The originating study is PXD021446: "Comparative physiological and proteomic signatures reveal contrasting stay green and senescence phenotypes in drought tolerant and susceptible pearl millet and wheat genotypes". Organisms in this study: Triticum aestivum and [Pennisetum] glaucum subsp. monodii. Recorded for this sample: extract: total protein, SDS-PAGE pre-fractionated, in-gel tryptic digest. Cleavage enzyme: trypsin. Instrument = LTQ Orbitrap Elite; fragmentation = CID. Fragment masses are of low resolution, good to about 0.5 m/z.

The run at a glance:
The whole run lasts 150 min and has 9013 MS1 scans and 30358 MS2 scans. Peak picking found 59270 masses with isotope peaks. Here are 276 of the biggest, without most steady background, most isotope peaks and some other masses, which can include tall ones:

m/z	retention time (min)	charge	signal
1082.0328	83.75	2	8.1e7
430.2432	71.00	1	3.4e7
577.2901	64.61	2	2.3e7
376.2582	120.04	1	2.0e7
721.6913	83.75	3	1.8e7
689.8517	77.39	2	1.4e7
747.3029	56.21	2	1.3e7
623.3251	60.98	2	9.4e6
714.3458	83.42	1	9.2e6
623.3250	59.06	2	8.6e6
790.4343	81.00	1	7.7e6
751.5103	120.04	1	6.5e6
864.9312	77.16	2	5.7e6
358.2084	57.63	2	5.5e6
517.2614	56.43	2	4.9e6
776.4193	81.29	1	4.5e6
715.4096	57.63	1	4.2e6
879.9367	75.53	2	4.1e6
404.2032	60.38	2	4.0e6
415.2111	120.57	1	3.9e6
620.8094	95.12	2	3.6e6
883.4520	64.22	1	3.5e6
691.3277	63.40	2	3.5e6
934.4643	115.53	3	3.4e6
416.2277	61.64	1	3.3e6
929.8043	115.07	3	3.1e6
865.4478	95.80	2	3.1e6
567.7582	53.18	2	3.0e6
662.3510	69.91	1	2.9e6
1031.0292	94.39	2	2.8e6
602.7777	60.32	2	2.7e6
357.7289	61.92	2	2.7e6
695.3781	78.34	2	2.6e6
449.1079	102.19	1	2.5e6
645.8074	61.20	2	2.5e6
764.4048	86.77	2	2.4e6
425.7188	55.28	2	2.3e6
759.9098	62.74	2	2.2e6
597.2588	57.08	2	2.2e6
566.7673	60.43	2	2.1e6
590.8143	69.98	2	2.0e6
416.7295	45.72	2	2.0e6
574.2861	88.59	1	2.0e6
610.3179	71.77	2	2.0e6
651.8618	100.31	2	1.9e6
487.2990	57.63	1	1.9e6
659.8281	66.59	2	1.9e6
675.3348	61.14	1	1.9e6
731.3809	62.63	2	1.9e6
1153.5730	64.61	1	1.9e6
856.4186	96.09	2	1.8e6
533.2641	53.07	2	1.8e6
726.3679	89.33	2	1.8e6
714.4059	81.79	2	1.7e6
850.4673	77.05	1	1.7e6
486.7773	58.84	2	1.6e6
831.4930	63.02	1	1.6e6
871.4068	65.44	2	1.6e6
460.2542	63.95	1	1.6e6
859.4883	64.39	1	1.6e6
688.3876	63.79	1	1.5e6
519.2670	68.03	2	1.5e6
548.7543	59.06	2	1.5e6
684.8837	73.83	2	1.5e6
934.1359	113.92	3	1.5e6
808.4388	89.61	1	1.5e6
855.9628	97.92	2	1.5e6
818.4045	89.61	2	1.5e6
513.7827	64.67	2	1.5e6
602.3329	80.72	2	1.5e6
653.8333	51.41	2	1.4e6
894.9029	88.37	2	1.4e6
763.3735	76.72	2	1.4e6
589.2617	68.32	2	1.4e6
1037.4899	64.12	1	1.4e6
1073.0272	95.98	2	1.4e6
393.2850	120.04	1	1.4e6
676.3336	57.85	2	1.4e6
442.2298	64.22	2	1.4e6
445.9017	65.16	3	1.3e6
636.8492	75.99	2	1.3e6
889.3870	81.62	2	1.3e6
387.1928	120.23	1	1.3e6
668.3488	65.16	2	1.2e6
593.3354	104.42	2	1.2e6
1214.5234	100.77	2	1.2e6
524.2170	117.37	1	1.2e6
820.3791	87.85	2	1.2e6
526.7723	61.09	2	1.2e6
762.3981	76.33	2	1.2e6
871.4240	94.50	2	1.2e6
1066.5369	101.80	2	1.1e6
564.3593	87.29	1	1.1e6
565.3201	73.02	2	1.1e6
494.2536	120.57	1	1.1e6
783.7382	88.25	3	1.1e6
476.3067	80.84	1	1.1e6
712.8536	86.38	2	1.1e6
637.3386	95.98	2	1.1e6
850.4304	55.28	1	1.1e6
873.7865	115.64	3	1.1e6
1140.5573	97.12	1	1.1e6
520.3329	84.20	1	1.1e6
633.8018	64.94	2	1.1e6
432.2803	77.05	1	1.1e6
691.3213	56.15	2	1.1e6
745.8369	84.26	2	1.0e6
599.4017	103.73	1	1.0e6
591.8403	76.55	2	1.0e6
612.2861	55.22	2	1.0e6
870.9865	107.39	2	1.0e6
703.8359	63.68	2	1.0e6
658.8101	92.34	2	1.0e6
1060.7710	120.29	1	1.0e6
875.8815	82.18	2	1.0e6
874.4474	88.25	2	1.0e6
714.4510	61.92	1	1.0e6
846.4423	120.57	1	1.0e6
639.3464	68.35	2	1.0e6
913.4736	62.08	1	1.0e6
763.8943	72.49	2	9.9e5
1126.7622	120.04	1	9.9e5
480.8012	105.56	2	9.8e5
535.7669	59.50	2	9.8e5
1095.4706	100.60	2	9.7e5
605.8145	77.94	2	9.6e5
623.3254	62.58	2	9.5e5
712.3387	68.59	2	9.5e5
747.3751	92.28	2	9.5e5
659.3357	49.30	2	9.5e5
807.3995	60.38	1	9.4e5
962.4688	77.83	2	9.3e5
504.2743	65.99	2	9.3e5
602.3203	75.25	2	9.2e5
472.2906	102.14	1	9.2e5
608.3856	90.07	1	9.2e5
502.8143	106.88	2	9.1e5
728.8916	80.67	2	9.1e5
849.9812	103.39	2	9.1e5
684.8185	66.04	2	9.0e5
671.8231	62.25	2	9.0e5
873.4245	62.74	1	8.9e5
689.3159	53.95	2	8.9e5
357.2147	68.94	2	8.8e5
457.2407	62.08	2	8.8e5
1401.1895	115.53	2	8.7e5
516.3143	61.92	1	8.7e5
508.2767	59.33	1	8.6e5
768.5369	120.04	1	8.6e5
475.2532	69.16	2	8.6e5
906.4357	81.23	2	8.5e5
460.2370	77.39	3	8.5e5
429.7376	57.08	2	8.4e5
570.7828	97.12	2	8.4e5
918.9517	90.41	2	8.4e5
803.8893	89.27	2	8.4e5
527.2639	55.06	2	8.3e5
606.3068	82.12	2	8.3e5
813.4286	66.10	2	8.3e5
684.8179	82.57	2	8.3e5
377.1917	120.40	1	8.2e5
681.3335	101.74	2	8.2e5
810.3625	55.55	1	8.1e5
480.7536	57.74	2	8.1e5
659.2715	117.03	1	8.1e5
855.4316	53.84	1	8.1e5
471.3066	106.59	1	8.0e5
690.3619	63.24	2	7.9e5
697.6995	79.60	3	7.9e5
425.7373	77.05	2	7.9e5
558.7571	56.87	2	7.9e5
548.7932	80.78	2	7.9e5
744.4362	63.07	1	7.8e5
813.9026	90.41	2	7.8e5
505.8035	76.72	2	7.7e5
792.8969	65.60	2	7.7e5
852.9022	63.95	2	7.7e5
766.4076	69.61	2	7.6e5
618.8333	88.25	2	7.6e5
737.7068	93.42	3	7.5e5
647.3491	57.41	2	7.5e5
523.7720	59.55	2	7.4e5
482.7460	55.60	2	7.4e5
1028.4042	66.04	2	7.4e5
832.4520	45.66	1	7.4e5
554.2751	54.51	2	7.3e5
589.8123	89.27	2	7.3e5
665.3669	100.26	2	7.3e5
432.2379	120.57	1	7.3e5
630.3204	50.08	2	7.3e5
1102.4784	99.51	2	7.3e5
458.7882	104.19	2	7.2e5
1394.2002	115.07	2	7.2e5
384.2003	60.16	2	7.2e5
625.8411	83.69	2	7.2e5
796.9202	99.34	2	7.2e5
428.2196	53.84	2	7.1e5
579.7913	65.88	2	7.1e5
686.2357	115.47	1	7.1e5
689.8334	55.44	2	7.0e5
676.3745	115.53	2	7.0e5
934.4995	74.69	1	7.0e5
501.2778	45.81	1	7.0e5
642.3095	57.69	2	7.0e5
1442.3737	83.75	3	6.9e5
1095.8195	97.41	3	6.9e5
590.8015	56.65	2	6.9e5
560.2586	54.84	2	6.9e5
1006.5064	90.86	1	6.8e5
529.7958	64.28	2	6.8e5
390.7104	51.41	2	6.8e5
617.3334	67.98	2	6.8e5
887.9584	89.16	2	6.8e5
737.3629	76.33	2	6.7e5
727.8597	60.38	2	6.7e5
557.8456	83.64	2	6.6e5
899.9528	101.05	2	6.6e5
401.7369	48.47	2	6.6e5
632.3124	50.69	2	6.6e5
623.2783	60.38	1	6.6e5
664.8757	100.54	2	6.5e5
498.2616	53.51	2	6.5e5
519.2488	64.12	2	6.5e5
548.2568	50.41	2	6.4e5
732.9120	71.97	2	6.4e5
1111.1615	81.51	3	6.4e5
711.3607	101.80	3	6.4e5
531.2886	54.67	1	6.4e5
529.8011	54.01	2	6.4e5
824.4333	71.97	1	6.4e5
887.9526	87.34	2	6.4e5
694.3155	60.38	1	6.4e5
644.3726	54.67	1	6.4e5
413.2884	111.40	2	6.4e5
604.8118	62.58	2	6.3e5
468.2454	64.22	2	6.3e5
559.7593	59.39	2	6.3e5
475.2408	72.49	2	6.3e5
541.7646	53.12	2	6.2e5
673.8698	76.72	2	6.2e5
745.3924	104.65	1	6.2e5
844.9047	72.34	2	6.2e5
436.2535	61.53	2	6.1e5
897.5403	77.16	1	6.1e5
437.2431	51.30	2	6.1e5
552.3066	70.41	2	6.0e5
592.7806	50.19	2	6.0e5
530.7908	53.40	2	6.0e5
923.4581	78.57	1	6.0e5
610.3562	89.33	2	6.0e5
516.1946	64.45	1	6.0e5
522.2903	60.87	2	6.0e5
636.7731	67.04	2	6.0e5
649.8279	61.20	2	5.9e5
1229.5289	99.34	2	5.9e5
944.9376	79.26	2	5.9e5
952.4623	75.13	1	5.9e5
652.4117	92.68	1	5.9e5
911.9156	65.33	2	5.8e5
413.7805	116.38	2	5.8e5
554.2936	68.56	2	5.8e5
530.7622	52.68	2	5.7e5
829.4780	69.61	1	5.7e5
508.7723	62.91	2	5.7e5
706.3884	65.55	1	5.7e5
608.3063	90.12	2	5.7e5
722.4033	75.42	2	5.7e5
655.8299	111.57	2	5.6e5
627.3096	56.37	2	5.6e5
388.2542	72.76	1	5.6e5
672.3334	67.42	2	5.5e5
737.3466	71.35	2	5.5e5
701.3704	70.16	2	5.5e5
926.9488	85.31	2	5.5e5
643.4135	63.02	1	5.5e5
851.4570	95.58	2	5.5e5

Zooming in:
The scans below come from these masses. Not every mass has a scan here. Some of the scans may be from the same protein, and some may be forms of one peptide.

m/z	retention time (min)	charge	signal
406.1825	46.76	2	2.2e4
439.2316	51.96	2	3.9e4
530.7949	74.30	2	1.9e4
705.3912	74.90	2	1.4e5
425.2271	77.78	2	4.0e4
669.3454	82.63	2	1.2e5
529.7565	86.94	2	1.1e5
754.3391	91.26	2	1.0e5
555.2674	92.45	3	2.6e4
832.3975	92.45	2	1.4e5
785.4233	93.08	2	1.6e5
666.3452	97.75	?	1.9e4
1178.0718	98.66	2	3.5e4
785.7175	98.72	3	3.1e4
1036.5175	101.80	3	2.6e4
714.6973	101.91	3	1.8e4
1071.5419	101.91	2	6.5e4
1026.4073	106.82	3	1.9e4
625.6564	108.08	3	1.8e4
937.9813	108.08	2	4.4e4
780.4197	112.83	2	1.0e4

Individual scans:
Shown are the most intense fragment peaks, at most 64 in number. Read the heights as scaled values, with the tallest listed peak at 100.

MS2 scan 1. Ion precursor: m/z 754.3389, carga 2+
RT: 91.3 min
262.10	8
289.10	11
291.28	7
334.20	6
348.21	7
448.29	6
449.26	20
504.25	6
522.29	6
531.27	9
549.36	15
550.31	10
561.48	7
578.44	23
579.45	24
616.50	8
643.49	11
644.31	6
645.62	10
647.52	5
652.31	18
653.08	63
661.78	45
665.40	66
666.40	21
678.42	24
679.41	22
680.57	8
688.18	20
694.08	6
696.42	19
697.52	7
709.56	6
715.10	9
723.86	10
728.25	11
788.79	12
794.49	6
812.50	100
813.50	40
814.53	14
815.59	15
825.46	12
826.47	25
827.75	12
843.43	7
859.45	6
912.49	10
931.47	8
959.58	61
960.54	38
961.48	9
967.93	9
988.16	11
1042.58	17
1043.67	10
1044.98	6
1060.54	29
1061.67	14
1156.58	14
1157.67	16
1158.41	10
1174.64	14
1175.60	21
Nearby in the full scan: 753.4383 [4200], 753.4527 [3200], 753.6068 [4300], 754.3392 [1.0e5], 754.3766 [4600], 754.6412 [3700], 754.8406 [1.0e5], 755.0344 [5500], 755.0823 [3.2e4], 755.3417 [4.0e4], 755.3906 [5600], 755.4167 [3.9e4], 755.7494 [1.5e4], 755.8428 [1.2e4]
Peptide call: DAFNTFFSETGSGK
Match confidence: 0.99
Labelled peaks: y3 +SGK at 291.28 | y4 +G at 348.21 | y5 +T at 449.26 | y6 +E at 578.44 | y7 +S at 665.40 | y8 +F at 812.50 | y9 +F at 959.58 | y10 +T at 1060.54 | y11 +N at 1174.64 | y12++ +F at 661.78 | b3 +DAF at 334.20 | b4 +N at 448.29 | b5 +T at 549.36 | b6 +F at 696.42 | b7 +F at 843.43 | y6-NH3 at 561.48 | y7-H2O at 647.52 | y8-H2O at 794.49 | y11-H2O at 1156.58 | b6-H2O at 678.42 | b7-H2O at 825.46 | b7-NH3 at 826.47 | b8-H2O at 912.49 | y10-H2O or b9-NH3 at 1042.58 | y7 13C at 666.40 | b6 13C at 697.52 | y8 13C at 813.50 | y9 13C at 960.54 | y10 13C at 1061.67

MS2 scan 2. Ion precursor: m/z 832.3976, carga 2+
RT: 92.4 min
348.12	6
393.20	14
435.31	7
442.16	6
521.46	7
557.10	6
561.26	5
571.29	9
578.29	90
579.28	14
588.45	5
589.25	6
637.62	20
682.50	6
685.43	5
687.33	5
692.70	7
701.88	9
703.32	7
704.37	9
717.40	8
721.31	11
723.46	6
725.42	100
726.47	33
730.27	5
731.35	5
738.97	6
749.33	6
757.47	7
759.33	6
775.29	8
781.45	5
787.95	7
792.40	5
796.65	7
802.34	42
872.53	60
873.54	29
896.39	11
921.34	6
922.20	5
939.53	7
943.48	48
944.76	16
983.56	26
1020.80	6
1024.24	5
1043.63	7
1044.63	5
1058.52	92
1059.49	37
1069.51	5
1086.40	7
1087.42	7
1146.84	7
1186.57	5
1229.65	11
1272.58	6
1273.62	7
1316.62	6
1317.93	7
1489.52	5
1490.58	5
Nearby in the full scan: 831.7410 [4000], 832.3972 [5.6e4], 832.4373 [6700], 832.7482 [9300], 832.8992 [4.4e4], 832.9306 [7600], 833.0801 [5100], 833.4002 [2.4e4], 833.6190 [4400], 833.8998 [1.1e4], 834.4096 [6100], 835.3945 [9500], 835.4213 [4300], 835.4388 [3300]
Peptide call: FAESK(carb)DAFFGQFAR
Match confidence: 0.90
Labelled peaks: y3 +FAR at 393.20 | y5 +GQ at 578.29 | y6 +F at 725.42 | y7 +F at 872.53 | y8 +A at 943.48 | y9 +D at 1058.52 | y10 +K(carb) at 1229.65 | y11 +S at 1316.62 | y12++ +E at 723.46 | b3 +FAE at 348.12 | b4 +S at 435.31 | b6 +K(carb)D at 721.31 | b7 +A at 792.40 | b8 +F at 939.53 | b9 +F at 1086.40 | y5-NH3 at 561.26 | b5-NH3 at 589.25 | b6-H2O at 703.32 | b6-NH3 at 704.37 | b7-NH3 at 775.29 | b8-H2O at 921.34 | b9-NH3 at 1069.51 | y5 13C at 579.28 | y6 13C at 726.47 | y7 13C at 873.54 | y9 13C at 1059.49

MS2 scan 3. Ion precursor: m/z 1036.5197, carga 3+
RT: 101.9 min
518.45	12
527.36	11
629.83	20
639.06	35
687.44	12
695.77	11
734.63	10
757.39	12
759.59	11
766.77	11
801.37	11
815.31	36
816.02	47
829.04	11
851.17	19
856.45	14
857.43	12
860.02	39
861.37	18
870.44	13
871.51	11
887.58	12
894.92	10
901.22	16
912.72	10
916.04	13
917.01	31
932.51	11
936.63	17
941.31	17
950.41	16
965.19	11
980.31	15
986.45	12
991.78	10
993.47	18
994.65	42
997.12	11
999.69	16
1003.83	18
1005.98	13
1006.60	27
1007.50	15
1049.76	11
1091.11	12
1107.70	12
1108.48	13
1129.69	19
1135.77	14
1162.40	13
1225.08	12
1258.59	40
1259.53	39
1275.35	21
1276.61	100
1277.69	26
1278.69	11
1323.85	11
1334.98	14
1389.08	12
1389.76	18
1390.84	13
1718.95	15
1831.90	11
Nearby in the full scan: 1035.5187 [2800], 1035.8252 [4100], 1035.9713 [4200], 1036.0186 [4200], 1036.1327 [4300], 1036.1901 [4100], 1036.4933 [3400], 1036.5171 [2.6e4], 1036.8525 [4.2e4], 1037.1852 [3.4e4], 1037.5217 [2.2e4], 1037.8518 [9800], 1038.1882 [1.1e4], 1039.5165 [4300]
Peptide call: VGGTIIYDNTLWGGTVALPAGTPM(ox)SDLDTR
Match confidence: 0.60
Labelled peaks: y8 at 950.41 | y10 +GT at 1108.48 | y12 +PA at 1276.61 | y12++ at 639.06 | y13 +L at 1389.76 | b17 at 1718.95 | b18 +L at 1831.90 | b19++ +P at 965.19 | y8-H2O at 932.51 | y12-H2O at 1258.59 | b8-H2O at 801.37 | b11-H2O at 1129.69 | b16-H2O++ at 815.31 | b20-H2O++ at 991.78 | a10 at 1006.60 | y12-H2O 13C at 1259.53 | y12 13C at 1277.69

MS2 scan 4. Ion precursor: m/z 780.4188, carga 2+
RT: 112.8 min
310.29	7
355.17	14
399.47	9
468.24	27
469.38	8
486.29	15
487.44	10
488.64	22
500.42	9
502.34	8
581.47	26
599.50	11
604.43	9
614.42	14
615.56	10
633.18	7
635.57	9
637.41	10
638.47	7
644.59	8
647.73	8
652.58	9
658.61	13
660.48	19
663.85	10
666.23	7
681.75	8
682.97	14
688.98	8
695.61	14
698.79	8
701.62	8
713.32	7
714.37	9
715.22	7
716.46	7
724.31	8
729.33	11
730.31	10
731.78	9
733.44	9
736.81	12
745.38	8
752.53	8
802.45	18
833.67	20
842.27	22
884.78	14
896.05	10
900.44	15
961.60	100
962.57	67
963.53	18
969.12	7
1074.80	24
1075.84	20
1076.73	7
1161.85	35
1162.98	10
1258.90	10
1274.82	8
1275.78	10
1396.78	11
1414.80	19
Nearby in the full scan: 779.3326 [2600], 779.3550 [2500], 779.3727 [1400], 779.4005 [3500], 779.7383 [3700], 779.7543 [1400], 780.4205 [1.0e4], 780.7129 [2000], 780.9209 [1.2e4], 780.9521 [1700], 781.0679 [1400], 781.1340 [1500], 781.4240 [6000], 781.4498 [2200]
Peptide call: DGILSIWDTADLIK
Match confidence: 0.80
Labelled peaks: y4 at 488.64 | y6 +TA at 660.48 | y8 +WD at 961.60 | y9 +I at 1074.80 | y10 +S at 1161.85 | y11 +L at 1274.82 | b4 at 399.47 | b5 +S at 486.29 | b6 +I at 599.50 | b8 +WD at 900.44 | b5-H2O at 468.24 | b6-H2O or y10++ at 581.47 | b5-H2O 13C at 469.38 | y8 13C at 962.57 | y9 13C at 1075.84 | y10 13C at 1162.98

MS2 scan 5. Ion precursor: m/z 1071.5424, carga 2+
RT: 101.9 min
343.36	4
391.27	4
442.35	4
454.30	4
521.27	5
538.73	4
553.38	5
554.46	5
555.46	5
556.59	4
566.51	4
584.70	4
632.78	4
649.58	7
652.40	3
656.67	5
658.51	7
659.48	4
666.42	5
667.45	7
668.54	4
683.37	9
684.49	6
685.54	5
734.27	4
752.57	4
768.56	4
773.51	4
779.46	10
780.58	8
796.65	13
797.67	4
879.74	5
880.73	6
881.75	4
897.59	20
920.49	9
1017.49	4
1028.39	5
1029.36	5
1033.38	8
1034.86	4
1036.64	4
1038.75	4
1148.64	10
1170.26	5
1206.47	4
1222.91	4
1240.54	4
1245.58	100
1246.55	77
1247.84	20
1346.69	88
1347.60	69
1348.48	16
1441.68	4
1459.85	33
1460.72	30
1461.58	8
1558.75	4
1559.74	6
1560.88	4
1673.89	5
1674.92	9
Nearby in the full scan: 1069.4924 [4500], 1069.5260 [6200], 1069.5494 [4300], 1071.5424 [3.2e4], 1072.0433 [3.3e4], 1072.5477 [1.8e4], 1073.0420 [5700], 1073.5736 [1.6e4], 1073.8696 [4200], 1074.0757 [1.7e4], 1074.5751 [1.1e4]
Peptide call: LQNLDVITPDLFDNAYYK
Match confidence: 0.99
Labelled peaks: y5 at 658.51 | y6 +D at 773.51 | y7 +F at 920.49 | y8 +L at 1033.38 | y9 +D at 1148.64 | y10 +P at 1245.58 | y11 +T at 1346.69 | y12 +I at 1459.85 | y13 +V at 1558.75 | y14 +D at 1673.89 | b6 at 683.37 | b7 +I at 796.65 | b8 +T at 897.59 | b11 +PDL at 1222.91 | y12-H2O at 1441.68 | b6-NH3 at 666.42 | b7-NH3 at 779.46 | b8-H2O at 879.74 | b8-NH3 at 880.73 | a7 at 768.56 | b7 13C at 797.67 | b8-NH3 13C at 881.75 | y10 13C at 1246.55 | y11 13C at 1347.60 | y12 13C at 1460.72

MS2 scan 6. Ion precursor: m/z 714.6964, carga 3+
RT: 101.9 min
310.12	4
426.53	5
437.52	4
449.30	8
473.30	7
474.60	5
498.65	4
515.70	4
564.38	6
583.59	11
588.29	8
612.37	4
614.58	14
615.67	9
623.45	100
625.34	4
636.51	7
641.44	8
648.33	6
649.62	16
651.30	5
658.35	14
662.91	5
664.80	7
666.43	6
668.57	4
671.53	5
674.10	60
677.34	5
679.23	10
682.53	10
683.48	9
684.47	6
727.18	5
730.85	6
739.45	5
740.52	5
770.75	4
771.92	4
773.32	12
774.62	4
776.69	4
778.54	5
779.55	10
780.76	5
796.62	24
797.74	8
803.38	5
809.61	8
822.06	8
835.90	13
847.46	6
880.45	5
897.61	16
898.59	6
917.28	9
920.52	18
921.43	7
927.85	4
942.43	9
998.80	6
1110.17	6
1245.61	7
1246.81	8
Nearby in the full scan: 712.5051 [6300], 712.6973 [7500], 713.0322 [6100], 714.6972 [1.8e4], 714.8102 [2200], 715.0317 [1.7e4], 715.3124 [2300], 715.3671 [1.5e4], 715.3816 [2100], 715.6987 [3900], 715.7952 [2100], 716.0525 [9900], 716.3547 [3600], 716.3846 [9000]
Same neutral mass as scan 5, at another charge and at about the same time. The peaks in common include scan 5's b7, b8, y5, y6, y7 and y10.
Peptide call: LQNLDVITPDLFDNAYYK
Match confidence: 0.99
Labelled peaks: y3 +YYK at 473.30 | y5 +NA at 658.35 | y6 +D at 773.32 | y7 +F at 920.52 | y10 +PDL at 1245.61 | y10++ at 623.45 | y11++ +T at 674.10 | b7 at 796.62 | b8 +T at 897.61 | b8++ at 449.30 | b15++ at 835.90 | b16++ +Y at 917.28 | y5-NH3 at 641.44 | y10-H2O++ at 614.58 | b6-NH3 at 666.43 | b7-H2O at 778.54 | b7-NH3 at 779.55 | b7 13C at 797.74 | b8 13C at 898.59 | y7 13C at 921.43

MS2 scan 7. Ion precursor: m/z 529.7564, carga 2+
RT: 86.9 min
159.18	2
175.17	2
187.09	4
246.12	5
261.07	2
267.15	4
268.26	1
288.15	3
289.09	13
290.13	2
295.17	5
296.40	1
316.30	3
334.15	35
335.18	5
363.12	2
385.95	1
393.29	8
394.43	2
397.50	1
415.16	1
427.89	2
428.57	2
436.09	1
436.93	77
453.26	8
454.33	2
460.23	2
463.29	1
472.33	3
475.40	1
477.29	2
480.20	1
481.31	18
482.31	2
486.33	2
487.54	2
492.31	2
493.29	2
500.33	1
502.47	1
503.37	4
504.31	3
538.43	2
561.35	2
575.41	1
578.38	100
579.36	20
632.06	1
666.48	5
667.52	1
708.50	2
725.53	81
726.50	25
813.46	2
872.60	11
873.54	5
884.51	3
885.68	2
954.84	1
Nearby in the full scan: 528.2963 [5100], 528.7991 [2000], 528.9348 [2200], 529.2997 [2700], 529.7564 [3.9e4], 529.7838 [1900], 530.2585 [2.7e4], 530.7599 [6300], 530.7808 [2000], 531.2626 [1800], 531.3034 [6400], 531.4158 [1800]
Compared with scan 2, the neutral mass is about 605.28 Da lighter. The peaks in common include that scan's y3, y5, y6 and y7. Moved by the same mass: scan 2's b7 to 187.09 (b2 here), b8 to 334.15 (b3 here), b9 to 481.31 (b4 here).
Peptide call: DAFFGQFAR
Match confidence: 0.99
Labelled peaks: y1 +R at 175.17 | y2 +A at 246.12 | y3 +F at 393.29 | y5 +GQ at 578.38 | y6 +F at 725.53 | y7 +F at 872.60 | y7++ at 436.93 | y8++ +A at 472.33 | b2 +DA at 187.09 | b3 +F at 334.15 | b4 +F at 481.31 | b6 +GQ at 666.48 | b8 +FA at 884.51 | y4-H2O at 503.37 | y5-NH3 at 561.35 | b3-H2O at 316.30 | a4 at 453.26 | y3 13C at 394.43 | b4 13C at 482.31 | y5 13C at 579.36 | b6 13C at 667.52 | y6 13C at 726.50 | y7 13C at 873.54

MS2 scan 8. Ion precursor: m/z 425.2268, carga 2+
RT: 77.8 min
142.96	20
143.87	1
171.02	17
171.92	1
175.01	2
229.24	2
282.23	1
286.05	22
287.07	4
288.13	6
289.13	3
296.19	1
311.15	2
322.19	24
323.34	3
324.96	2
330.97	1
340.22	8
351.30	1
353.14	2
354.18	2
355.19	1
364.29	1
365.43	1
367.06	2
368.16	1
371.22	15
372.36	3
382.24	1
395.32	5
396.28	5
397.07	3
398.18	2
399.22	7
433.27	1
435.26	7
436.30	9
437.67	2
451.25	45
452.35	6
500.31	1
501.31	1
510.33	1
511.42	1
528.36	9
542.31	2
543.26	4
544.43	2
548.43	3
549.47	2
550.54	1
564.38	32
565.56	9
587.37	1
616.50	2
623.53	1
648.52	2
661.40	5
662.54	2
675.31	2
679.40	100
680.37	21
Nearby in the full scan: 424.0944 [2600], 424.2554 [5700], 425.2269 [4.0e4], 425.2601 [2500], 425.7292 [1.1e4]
Peptide call: GLDLEFR
Match confidence: 0.99
Labelled peaks: y1 +R at 175.01 | y2 +F at 322.19 | y3 +E at 451.25 | y4 +L at 564.38 | y5 +D at 679.40 | y5++ at 340.22 | b2 +GL at 171.02 | b3 +D at 286.05 | b4 +L at 399.22 | b5 +E at 528.36 | y5-H2O at 661.40 | a2 at 142.96 | a4 at 371.22 | y3 13C at 452.35 | y4 13C at 565.56 | y5-H2O 13C at 662.54 | y5 13C at 680.37

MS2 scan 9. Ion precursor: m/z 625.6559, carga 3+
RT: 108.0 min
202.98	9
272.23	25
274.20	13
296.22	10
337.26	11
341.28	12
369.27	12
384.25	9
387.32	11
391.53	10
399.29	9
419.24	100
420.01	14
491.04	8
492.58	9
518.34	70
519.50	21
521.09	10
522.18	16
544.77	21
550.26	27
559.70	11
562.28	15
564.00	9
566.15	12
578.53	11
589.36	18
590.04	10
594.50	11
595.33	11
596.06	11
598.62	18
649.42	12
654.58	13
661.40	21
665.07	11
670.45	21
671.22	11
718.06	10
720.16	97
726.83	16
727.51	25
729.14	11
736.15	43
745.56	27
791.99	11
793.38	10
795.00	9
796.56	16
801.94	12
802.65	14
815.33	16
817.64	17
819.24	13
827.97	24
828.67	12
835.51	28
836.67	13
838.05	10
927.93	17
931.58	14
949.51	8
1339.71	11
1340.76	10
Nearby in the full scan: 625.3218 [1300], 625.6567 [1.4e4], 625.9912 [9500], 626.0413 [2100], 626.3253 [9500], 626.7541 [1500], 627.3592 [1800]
Peptide call: SDALYTYILDTTVFPR
Match confidence: 0.99
Labelled peaks: y2 +PR at 272.23 | y3 +F at 419.24 | y4 +V at 518.34 | y7 +DTT at 835.51 | b3 +SDA at 274.20 | b4 +L at 387.32 | b5 +Y at 550.26 | b9++ at 521.09 | b10++ +D at 578.53 | b13++ +TTV at 729.14 | b14++ +F at 802.65 | y12-H2O++ at 736.15 | b4-H2O at 369.27 | b12-H2O at 1339.71 | b12-H2O++ at 670.45 | b13-H2O++ at 720.16 | y4 13C at 519.50 | y7 13C at 836.67 | b12-H2O 13C at 1340.76

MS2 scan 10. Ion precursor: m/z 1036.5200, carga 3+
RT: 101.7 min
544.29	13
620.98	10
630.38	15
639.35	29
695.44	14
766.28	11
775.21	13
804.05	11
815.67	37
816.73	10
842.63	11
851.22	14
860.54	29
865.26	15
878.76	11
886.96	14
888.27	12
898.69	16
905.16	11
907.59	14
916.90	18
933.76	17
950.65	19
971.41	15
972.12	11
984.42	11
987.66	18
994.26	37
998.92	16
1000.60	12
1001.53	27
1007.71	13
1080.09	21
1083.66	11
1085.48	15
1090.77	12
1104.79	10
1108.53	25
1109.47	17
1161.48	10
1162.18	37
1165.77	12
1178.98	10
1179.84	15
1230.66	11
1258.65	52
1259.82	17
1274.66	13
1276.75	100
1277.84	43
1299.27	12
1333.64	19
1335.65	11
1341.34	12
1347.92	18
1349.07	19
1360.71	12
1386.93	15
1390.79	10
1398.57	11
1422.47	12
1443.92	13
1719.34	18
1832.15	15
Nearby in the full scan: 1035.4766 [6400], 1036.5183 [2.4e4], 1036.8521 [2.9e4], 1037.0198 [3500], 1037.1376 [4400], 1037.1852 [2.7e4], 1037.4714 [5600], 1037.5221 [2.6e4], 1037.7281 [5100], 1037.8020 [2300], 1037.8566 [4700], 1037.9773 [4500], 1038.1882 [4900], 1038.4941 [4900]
Peptide call: VGGTIIYDNTLWGGTVALPAGTPM(ox)SDLDTR
Match confidence: 0.90
Labelled peaks: y8 at 950.65 | y10 +GT at 1108.53 | y11 +A at 1179.84 | y12 +P at 1276.75 | y18++ at 888.27 | b9 at 933.76 | b13 at 1390.79 | b15++ +GT at 775.21 | b18 +VAL at 1832.15 | b18++ at 916.90 | b20++ +PA at 1000.60 | y12-H2O at 1258.65 | y14-NH3 at 1443.92 | b15-H2O++ at 766.28 | b16-H2O++ at 815.67 | y10 13C at 1109.47 | y12-H2O 13C at 1259.82 | y12 13C at 1277.84

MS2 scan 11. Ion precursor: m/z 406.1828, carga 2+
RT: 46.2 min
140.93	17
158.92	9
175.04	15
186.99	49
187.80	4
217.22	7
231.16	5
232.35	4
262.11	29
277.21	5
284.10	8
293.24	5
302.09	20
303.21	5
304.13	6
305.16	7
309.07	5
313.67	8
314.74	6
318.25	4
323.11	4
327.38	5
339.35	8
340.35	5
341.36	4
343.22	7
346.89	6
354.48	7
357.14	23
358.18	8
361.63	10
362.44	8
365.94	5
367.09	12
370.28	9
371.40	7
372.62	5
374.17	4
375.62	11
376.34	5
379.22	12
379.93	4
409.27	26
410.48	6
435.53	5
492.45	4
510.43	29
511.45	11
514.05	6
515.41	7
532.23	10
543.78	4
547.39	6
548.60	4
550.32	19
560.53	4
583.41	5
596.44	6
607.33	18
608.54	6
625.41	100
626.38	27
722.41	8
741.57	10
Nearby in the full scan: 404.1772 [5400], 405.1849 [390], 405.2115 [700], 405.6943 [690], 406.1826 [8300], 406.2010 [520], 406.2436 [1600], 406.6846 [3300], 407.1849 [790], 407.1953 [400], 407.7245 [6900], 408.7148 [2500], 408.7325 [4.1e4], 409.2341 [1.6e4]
Peptide call: ADDTFSR
Match confidence: 0.99
Labelled peaks: y1 +R at 175.04 | y2 +S at 262.11 | y3 +F at 409.27 | y4 +T at 510.43 | y5 +D at 625.41 | b2 +AD at 186.99 | b3 +D at 302.09 | b5 +TF at 550.32 | y5-H2O at 607.33 | y6-H2O at 722.41 | b3-H2O at 284.10 | b5-H2O at 532.23 | a2 at 158.92 | y4 13C at 511.45 | y5 13C at 626.38

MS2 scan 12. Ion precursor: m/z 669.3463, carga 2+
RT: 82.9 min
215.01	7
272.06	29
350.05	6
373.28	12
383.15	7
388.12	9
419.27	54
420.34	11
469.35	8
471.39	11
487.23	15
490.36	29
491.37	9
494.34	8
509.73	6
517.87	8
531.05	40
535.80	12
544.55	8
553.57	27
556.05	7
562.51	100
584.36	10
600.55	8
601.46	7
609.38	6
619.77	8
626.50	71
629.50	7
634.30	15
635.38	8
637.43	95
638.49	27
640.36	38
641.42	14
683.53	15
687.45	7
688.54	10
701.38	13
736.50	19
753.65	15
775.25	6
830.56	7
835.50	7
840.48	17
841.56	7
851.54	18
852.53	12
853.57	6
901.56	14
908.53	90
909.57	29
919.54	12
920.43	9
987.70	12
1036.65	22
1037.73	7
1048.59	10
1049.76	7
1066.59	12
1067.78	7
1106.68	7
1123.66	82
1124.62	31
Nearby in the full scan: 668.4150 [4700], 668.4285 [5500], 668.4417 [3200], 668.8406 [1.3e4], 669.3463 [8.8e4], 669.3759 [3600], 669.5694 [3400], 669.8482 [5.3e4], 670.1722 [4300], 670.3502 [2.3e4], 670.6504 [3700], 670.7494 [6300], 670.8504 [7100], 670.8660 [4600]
Peptide call: TISQGDVFAFPR
Match confidence: 0.99
Labelled peaks: y3 +FPR at 419.27 | y4 +A at 490.36 | y5 +F at 637.43 | y6 +V at 736.50 | y7 +D at 851.54 | y8 +G at 908.53 | y9 +Q at 1036.65 | y10 +S at 1123.66 | y10++ at 562.51 | b5 at 487.23 | b7 +DV at 701.38 | b9 +FA at 919.54 | b10 +F at 1066.59 | y10-NH3 at 1106.68 | b5-H2O at 469.35 | b6-H2O at 584.36 | b8-H2O at 830.56 | b9-H2O at 901.56 | b10-H2O at 1048.59 | y3 13C at 420.34 | y4 13C at 491.37 | y5 13C at 638.49 | y7 13C at 852.53 | y8 13C at 909.57 | b9 13C at 920.43 | y9 13C at 1037.73 | b10-H2O 13C at 1049.76 | b10 13C at 1067.78 | y10 13C at 1124.62

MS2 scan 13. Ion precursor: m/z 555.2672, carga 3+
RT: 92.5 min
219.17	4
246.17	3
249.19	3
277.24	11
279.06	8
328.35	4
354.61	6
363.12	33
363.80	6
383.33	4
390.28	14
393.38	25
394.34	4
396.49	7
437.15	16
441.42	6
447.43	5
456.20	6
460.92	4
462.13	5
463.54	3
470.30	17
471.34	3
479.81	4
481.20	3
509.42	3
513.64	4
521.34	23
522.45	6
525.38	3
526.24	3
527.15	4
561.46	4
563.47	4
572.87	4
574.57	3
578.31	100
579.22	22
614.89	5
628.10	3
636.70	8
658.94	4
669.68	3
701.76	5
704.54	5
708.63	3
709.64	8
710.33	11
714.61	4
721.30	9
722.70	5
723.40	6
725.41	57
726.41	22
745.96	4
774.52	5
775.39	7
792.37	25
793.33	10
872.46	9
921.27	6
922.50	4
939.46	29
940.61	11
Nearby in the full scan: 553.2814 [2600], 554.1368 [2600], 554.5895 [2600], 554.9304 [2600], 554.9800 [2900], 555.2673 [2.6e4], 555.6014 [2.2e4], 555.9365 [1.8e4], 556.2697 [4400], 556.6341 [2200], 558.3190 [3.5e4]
Same neutral mass as scan 2, in a different charge state and at about the same time. Shared peaks include that scan's b6, b7, b8, y3, y5, y6, y7 and y12++.
Peptide call: FAESK(carb)DAFFGQFAR
Match confidence: 0.85
Labelled peaks: y2 +AR at 246.17 | y3 +F at 393.38 | y4 +Q at 521.34 | y5 +G at 578.31 | y6 +F at 725.41 | y6++ at 363.12 | y7 +F at 872.46 | y7++ at 437.15 | y11++ at 658.94 | y12++ +E at 723.40 | b2 +FA at 219.17 | b6 at 721.30 | b7 +A at 792.37 | b8 +F at 939.46 | b8++ at 470.30 | b11++ +FGQ at 636.70 | y3 13C at 394.34 | y4 13C at 522.45 | y5 13C at 579.22 | y6 13C at 726.41 | b7 13C at 793.33 | b8 13C at 940.61

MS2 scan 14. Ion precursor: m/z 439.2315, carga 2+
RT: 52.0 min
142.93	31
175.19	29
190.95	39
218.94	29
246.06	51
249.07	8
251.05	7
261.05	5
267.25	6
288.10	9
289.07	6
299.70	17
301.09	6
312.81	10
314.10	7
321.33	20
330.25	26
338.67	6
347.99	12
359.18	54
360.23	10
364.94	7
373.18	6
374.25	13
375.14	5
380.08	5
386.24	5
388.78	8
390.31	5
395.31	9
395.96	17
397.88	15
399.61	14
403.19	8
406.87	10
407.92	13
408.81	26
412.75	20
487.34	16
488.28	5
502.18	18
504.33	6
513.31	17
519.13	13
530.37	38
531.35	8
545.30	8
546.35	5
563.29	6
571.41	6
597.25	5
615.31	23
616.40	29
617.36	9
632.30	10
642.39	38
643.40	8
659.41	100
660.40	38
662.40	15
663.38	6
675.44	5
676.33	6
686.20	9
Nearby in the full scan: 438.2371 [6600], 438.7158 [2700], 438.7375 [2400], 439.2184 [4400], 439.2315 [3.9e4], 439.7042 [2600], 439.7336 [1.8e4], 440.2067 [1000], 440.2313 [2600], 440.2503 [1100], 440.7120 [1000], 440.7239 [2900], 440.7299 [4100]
Peptide call: SMEK(carb)LAR
Match confidence: 0.90
Labelled peaks: y1 +R at 175.19 | y2 +A at 246.06 | y3 +L at 359.18 | y4 +K(carb) at 530.37 | y5 +E at 659.41 | y6++ +M at 395.96 | b2 +SM at 218.94 | b3 +E at 347.99 | b4 +K(carb) at 519.13 | b5 +L at 632.30 | y4-NH3 at 513.31 | b4-NH3 at 502.18 | b5-NH3 at 615.31 | a2 at 190.95 | y5++ or b3-H2O at 330.25 | y3 13C at 360.23 | y4 13C at 531.35 | y5 13C at 660.40

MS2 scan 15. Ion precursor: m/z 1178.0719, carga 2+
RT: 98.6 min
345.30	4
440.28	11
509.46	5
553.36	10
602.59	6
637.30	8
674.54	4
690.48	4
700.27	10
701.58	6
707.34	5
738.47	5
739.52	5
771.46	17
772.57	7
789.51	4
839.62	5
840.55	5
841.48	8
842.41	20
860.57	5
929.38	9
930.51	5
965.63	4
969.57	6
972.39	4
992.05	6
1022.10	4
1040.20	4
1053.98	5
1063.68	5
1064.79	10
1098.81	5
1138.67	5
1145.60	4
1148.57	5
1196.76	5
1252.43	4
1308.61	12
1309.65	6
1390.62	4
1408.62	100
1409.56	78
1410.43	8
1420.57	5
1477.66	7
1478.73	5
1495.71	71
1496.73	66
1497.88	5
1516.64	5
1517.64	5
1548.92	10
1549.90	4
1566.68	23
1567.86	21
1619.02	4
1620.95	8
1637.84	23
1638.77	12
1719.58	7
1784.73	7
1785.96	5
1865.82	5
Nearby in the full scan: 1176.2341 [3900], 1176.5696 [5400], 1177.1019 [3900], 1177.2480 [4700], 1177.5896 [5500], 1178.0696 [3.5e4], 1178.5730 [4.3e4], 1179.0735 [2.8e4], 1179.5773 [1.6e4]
Peptide call: SVAAELFAASPDDLETTYEAVR
Match confidence: 0.90
Labelled peaks: y3 +AVR at 345.30 | y5 +YE at 637.30 | y6 +T at 738.47 | y12 at 1408.62 | y13 +S at 1495.71 | y14 +A at 1566.68 | y15 +A at 1637.84 | y16 +F at 1784.73 | b8 at 789.51 | b9 +A at 860.57 | b15 at 1516.64 | y12-H2O at 1390.62 | y13-H2O at 1477.66 | b5-H2O at 440.28 | b6-H2O at 553.36 | b7-H2O at 700.27 | b8-H2O at 771.46 | b9-H2O at 842.41 | b10-H2O at 929.38 | a7 at 690.48 | b8-H2O 13C at 772.57 | b10-H2O 13C at 930.51 | y12 13C at 1409.56 | y13 13C at 1496.73 | b15 13C at 1517.64 | y14 13C at 1567.86 | y15 13C at 1638.77

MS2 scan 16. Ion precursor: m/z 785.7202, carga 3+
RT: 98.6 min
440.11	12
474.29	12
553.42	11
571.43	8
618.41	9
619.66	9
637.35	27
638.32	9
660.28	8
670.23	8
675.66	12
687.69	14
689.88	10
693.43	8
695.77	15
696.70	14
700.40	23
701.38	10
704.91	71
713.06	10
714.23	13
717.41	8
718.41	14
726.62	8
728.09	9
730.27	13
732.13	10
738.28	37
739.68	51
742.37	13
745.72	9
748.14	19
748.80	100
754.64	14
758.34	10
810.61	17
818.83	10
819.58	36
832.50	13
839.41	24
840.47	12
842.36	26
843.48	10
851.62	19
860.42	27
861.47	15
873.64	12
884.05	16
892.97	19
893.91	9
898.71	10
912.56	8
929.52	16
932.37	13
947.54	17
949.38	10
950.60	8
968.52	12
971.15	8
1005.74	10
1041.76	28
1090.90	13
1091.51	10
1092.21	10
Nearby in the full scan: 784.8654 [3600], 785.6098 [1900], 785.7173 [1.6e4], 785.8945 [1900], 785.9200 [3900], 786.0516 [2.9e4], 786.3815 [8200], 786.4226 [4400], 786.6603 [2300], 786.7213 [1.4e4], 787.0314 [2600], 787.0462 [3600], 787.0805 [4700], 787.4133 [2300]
The same neutral mass as scan 15, in a different charge state and at about the same time. The peaks in common include scan 15's b9, y5 and y6.
Peptide call: SVAAELFAASPDDLETTYEAVR
Match confidence: 0.90
Labelled peaks: y4 at 474.29 | y5 +Y at 637.35 | y6 +T at 738.28 | y7 +T at 839.41 | y8 +E at 968.52 | y12++ at 704.91 | y13++ +S at 748.80 | y15++ +AA at 819.58 | y16++ +F at 892.97 | y17++ +L at 949.38 | b7 at 718.41 | b9 +AA at 860.42 | b10 +S at 947.54 | b20++ at 1041.76 | b7-H2O at 700.40 | b10-H2O at 929.52 | a9 at 832.50 | b12-H2O++ or b6 at 571.43 | y5 13C at 638.32 | b7-H2O 13C at 701.38 | y7 13C at 840.47 | b9 13C at 861.47

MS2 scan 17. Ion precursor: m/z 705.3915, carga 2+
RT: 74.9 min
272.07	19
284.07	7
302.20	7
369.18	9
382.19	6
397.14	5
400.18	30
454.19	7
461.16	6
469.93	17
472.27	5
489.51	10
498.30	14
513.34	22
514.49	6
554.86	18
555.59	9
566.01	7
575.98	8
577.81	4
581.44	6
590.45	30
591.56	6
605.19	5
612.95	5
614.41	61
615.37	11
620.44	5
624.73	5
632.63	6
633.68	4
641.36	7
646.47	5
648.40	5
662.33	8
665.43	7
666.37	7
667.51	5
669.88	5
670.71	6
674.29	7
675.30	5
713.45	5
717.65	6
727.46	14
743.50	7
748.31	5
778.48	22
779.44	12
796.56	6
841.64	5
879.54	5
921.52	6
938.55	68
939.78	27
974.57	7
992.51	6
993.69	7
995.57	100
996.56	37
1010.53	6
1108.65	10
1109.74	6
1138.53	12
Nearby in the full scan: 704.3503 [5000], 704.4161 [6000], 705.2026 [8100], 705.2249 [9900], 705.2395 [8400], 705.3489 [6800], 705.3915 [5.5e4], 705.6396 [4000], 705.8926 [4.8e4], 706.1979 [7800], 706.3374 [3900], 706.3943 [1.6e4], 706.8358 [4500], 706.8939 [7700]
Peptide call: ETALGPNLTIQPR
Match confidence: 0.99
Labelled peaks: y2 +PR at 272.07 | y3 +Q at 400.18 | y4 +I at 513.34 | y5 +T at 614.41 | y6 +L at 727.46 | y7 +N at 841.64 | y8 +P at 938.55 | y8++ at 469.93 | y9 +G at 995.57 | y9++ at 498.30 | y10 +L at 1108.65 | y10++ at 554.86 | y11++ +A at 590.45 | b3 +ETA at 302.20 | b5 +LG at 472.27 | b8 +PNL at 796.56 | b10 +TI at 1010.53 | b11 +Q at 1138.53 | y3-H2O at 382.19 | y8-NH3 at 921.52 | y9-H2O++ at 489.51 | b3-H2O at 284.07 | b4-H2O at 397.14 | b5-H2O at 454.19 | b7-H2O at 665.43 | b8-H2O at 778.48 | b9-H2O at 879.54 | b10-H2O at 992.51 | y4 13C at 514.49 | y5 13C at 615.37 | y9 13C at 996.56 | y10 13C at 1109.74

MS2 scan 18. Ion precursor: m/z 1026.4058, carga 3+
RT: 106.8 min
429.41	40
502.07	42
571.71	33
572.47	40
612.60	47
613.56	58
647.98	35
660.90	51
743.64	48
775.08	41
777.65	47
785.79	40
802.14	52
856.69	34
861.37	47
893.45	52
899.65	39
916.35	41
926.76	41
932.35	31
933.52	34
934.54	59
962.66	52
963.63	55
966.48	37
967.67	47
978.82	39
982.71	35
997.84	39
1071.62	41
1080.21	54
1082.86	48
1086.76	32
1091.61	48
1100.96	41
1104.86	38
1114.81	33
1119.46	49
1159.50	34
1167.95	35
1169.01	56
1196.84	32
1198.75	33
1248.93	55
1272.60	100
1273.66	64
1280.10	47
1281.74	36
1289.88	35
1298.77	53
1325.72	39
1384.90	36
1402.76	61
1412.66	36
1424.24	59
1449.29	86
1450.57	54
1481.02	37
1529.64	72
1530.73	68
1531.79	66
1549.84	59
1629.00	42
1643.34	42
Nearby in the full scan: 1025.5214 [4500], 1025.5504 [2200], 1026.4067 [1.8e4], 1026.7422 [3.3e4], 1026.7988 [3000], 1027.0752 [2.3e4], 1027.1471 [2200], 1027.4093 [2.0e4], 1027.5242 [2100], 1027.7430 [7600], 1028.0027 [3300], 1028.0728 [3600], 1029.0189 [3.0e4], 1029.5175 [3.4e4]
Peptide call: (carb)-EDLAALEKDYEEVGAEGEDDEDEGDEY
Match confidence: 0.15
Could also be: EDLAALEK(carb)DYEEVGAEGEDDEDEGDEY (confidence 0.10)
These differ only in where the modification sits.
Labelled peaks, taking the likeliest candidate: y11 at 1272.60 | y14 +GAE at 1529.64 | b11++ at 660.90 | b13++ +EV at 775.08 | b17++ at 932.35 | y11 13C at 1273.66 | y14 13C at 1530.73

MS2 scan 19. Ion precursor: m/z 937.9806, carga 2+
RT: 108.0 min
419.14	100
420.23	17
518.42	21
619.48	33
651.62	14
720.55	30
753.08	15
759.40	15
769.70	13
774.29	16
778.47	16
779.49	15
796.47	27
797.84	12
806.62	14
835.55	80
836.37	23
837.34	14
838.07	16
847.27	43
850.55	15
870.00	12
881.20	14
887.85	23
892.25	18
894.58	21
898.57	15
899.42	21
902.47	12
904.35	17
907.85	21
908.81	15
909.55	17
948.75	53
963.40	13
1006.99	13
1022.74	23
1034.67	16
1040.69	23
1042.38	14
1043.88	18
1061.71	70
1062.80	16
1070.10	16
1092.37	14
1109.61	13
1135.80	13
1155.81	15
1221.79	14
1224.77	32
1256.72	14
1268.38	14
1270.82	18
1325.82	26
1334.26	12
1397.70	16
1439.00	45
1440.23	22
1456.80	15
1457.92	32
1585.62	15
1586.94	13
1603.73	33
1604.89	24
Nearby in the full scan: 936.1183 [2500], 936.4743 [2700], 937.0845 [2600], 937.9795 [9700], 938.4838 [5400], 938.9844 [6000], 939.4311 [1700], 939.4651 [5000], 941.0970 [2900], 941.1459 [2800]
Peptide call: SDALYTYILDTTVFPR
Match confidence: 0.99
Labelled peaks: y4 at 518.42 | y5 +T at 619.48 | y6 +T at 720.55 | y7 +D at 835.55 | y8 +L at 948.75 | y9 +I at 1061.71 | y10 +Y at 1224.77 | y11 +T at 1325.82 | y15++ at 894.58 | b9 at 1040.69 | b11 +DT at 1256.72 | b13 +TV at 1456.80 | b14 +F at 1603.73 | b7-H2O at 796.47 | b8-H2O at 909.55 | y7 13C at 836.37 | y9 13C at 1062.80 | b14 13C at 1604.89

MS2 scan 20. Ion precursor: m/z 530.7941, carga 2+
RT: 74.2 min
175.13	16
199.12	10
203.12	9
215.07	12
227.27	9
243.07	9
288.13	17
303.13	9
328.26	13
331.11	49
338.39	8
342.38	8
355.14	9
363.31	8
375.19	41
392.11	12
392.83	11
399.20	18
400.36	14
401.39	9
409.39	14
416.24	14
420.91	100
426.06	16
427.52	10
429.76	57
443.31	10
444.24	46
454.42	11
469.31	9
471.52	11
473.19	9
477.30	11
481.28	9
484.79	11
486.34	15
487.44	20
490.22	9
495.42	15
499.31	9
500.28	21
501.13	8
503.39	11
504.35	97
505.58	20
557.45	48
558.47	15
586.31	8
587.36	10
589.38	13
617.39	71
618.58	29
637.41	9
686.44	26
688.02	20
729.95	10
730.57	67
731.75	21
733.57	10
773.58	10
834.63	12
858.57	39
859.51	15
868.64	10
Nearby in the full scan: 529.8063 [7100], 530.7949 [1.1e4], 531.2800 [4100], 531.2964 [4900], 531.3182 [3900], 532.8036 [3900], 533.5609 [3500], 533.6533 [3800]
Peptide call: AMQLIESIR
Match confidence: 0.99
Labelled peaks: y2 +IR at 288.13 | y3 +S at 375.19 | y4 +E at 504.35 | y5 +I at 617.39 | y6 +L at 730.57 | y7 +Q at 858.57 | y7++ at 429.76 | y8++ +M at 495.42 | b2 +AM at 203.12 | b3 +Q at 331.11 | b4 +L at 444.24 | b5 +I at 557.45 | b6 +E at 686.44 | b7 +S at 773.58 | a3 at 303.13 | y1 or a2 at 175.13 | b5 13C at 558.47 | y5 13C at 618.58 | y6 13C at 731.75 | y7 13C at 859.51

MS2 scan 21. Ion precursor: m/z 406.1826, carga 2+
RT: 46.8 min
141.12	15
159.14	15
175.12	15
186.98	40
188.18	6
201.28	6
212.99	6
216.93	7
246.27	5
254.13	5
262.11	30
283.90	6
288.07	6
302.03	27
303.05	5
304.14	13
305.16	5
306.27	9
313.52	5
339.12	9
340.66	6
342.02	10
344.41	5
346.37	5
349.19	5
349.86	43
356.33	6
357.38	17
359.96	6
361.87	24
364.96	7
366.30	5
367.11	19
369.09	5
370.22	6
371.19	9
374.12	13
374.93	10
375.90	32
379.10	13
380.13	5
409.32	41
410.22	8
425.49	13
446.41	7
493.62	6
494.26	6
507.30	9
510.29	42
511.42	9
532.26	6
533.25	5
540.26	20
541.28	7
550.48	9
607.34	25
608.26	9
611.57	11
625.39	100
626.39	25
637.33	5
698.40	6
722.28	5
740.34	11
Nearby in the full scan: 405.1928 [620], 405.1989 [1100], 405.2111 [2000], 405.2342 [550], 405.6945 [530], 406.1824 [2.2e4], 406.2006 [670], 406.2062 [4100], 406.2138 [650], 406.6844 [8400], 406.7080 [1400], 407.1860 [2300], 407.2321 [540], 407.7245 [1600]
The same precursor as scan 11. The peaks in common include that scan's b2, b3, y1, y2, y3, y4 and y5.
Peptide call: ADDTFSR
Match confidence: 0.99
Labelled peaks: y1 +R at 175.12 | y2 +S at 262.11 | y3 +F at 409.32 | y4 +T at 510.29 | y5 +D at 625.39 | y6 +D at 740.34 | b2 +AD at 186.98 | b3 +D at 302.03 | b6 +TFS at 637.33 | y5-H2O at 607.34 | y6-H2O at 722.28 | b5-H2O at 532.26 | a2 at 159.14 | y3 13C at 410.22 | y4 13C at 511.42 | y5-H2O 13C at 608.26 | y5 13C at 626.39

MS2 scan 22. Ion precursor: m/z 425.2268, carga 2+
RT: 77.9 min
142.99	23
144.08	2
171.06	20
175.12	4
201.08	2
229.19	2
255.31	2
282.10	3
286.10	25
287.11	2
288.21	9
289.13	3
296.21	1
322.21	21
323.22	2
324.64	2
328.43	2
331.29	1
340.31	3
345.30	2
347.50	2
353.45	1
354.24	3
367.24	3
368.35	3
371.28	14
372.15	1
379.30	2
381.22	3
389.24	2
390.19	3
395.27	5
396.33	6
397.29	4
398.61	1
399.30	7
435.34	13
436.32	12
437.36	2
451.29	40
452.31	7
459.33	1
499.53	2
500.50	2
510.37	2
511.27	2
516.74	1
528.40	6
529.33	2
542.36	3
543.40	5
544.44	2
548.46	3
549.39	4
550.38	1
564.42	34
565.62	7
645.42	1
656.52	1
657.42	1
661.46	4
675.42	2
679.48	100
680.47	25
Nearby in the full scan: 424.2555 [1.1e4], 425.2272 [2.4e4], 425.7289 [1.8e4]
Same precursor as scan 8 and at about the same time. The peaks in common include that scan's b3, b4, b5, y1, y2, y3, y4 and y5.
Peptide call: GLDLEFR
Match confidence: 0.99
Labelled peaks: y1 +R at 175.12 | y2 +F at 322.21 | y3 +E at 451.29 | y4 +L at 564.42 | y5 +D at 679.48 | b2 +GL at 171.06 | b3 +D at 286.10 | b4 +L at 399.30 | b5 +E at 528.40 | b6 +F at 675.42 | y5-H2O at 661.46 | b4-H2O at 381.22 | b5-H2O at 510.37 | a2 at 142.99 | a4 at 371.28 | y3 13C at 452.31 | b5 13C at 529.33 | y5 13C at 680.47

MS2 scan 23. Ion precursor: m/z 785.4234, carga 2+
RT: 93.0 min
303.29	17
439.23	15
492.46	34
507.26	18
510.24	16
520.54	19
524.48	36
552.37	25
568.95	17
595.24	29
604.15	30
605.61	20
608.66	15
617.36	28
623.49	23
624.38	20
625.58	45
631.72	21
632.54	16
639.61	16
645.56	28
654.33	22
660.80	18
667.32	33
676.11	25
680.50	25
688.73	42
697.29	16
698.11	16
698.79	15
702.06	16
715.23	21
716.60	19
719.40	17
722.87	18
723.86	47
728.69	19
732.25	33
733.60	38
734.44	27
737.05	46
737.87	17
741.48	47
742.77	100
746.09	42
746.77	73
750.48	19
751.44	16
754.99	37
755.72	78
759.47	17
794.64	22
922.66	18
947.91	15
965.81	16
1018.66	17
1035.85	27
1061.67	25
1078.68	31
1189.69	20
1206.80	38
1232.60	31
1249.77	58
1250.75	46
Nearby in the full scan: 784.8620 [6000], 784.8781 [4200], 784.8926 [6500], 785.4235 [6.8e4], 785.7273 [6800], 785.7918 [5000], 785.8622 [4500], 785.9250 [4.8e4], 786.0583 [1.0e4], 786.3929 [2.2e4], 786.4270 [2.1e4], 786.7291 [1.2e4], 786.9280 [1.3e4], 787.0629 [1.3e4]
Peptide call: unassigned

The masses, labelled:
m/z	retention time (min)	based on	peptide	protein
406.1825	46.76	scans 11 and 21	ADDTFSR	Peroxidase (A0A9R1E726)
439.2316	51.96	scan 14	SMEK(carb)LAR	Peroxidase (A0A9R1E726)
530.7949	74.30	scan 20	AMQLIESIR	Peroxidase (A0A9R1E726)
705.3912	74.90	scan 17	ETALGPNLTIQPR	Peroxidase (A0A9R1E726)
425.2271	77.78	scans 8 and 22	GLDLEFR	Dolichyl-diphosphooligosaccharide--protein glycosyltransferase 48 kDa subunit (A0A9R1N1P7)
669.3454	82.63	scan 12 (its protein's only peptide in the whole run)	TISQGDVFAFPR	Germin-like protein (A0A9R1FJK3) (rests on one peptide)
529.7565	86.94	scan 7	DAFFGQFAR	Peroxidase (A0A9R1E726)
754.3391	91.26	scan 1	DAFNTFFSETGSGK	Tubulin alpha chain (A4K4Z0)
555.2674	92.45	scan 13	FAESK(carb)DAFFGQFAR	Peroxidase (A0A9R1E726)
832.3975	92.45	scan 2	FAESK(carb)DAFFGQFAR	Peroxidase (A0A9R1E726)
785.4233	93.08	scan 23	not assigned	-
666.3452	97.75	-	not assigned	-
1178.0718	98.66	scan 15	SVAAELFAASPDDLETTYEAVR	Dolichyl-diphosphooligosaccharide--protein glycosyltransferase subunit 2 (D8L9J3)
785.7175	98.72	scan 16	SVAAELFAASPDDLETTYEAVR	Dolichyl-diphosphooligosaccharide--protein glycosyltransferase subunit 2 (D8L9J3)
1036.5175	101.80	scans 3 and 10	VGGTIIYDNTLWGGTVALPAGTPM(ox)SDLDTR	tricin synthase (A0A3B6SI45)
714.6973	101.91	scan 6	LQNLDVITPDLFDNAYYK	Peroxidase (A0A9R1E726)
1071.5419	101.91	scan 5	LQNLDVITPDLFDNAYYK	Peroxidase (A0A9R1E726)
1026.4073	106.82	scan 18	(carb)-EDLAALEKDYEEVGAEGEDDEDEGDEY (only a guess)	Tubulin alpha chain (A4K4Z0), if the peptide is right
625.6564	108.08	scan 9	SDALYTYILDTTVFPR	tricin synthase (A0A3B6SI45)
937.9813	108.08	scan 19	SDALYTYILDTTVFPR	tricin synthase (A0A3B6SI45)
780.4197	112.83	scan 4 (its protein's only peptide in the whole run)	DGILSIWDTADLIK (uncertain)	fructokinase (A0A3B6SG99), if the peptide is right (rests on one peptide)

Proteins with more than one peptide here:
- Scans 2, 5, 6, 7, 11, 13, 14, 17, 20 and 21: 7 peptides of Peroxidase (CFC21_020220, A0A9R1E726, Triticum aestivum). These scans cover residues 118-139, 243-249, 262-279 and 307-327 of its 370 residues.
- Scans 9, 10 and 19: 2 peptides of tricin synthase (LOC123157223, A0A3B6SI45, Triticum aestivum). These scans cover residues 81-96 and 237-266 of its 302 residues. Scan 3 may belong here too.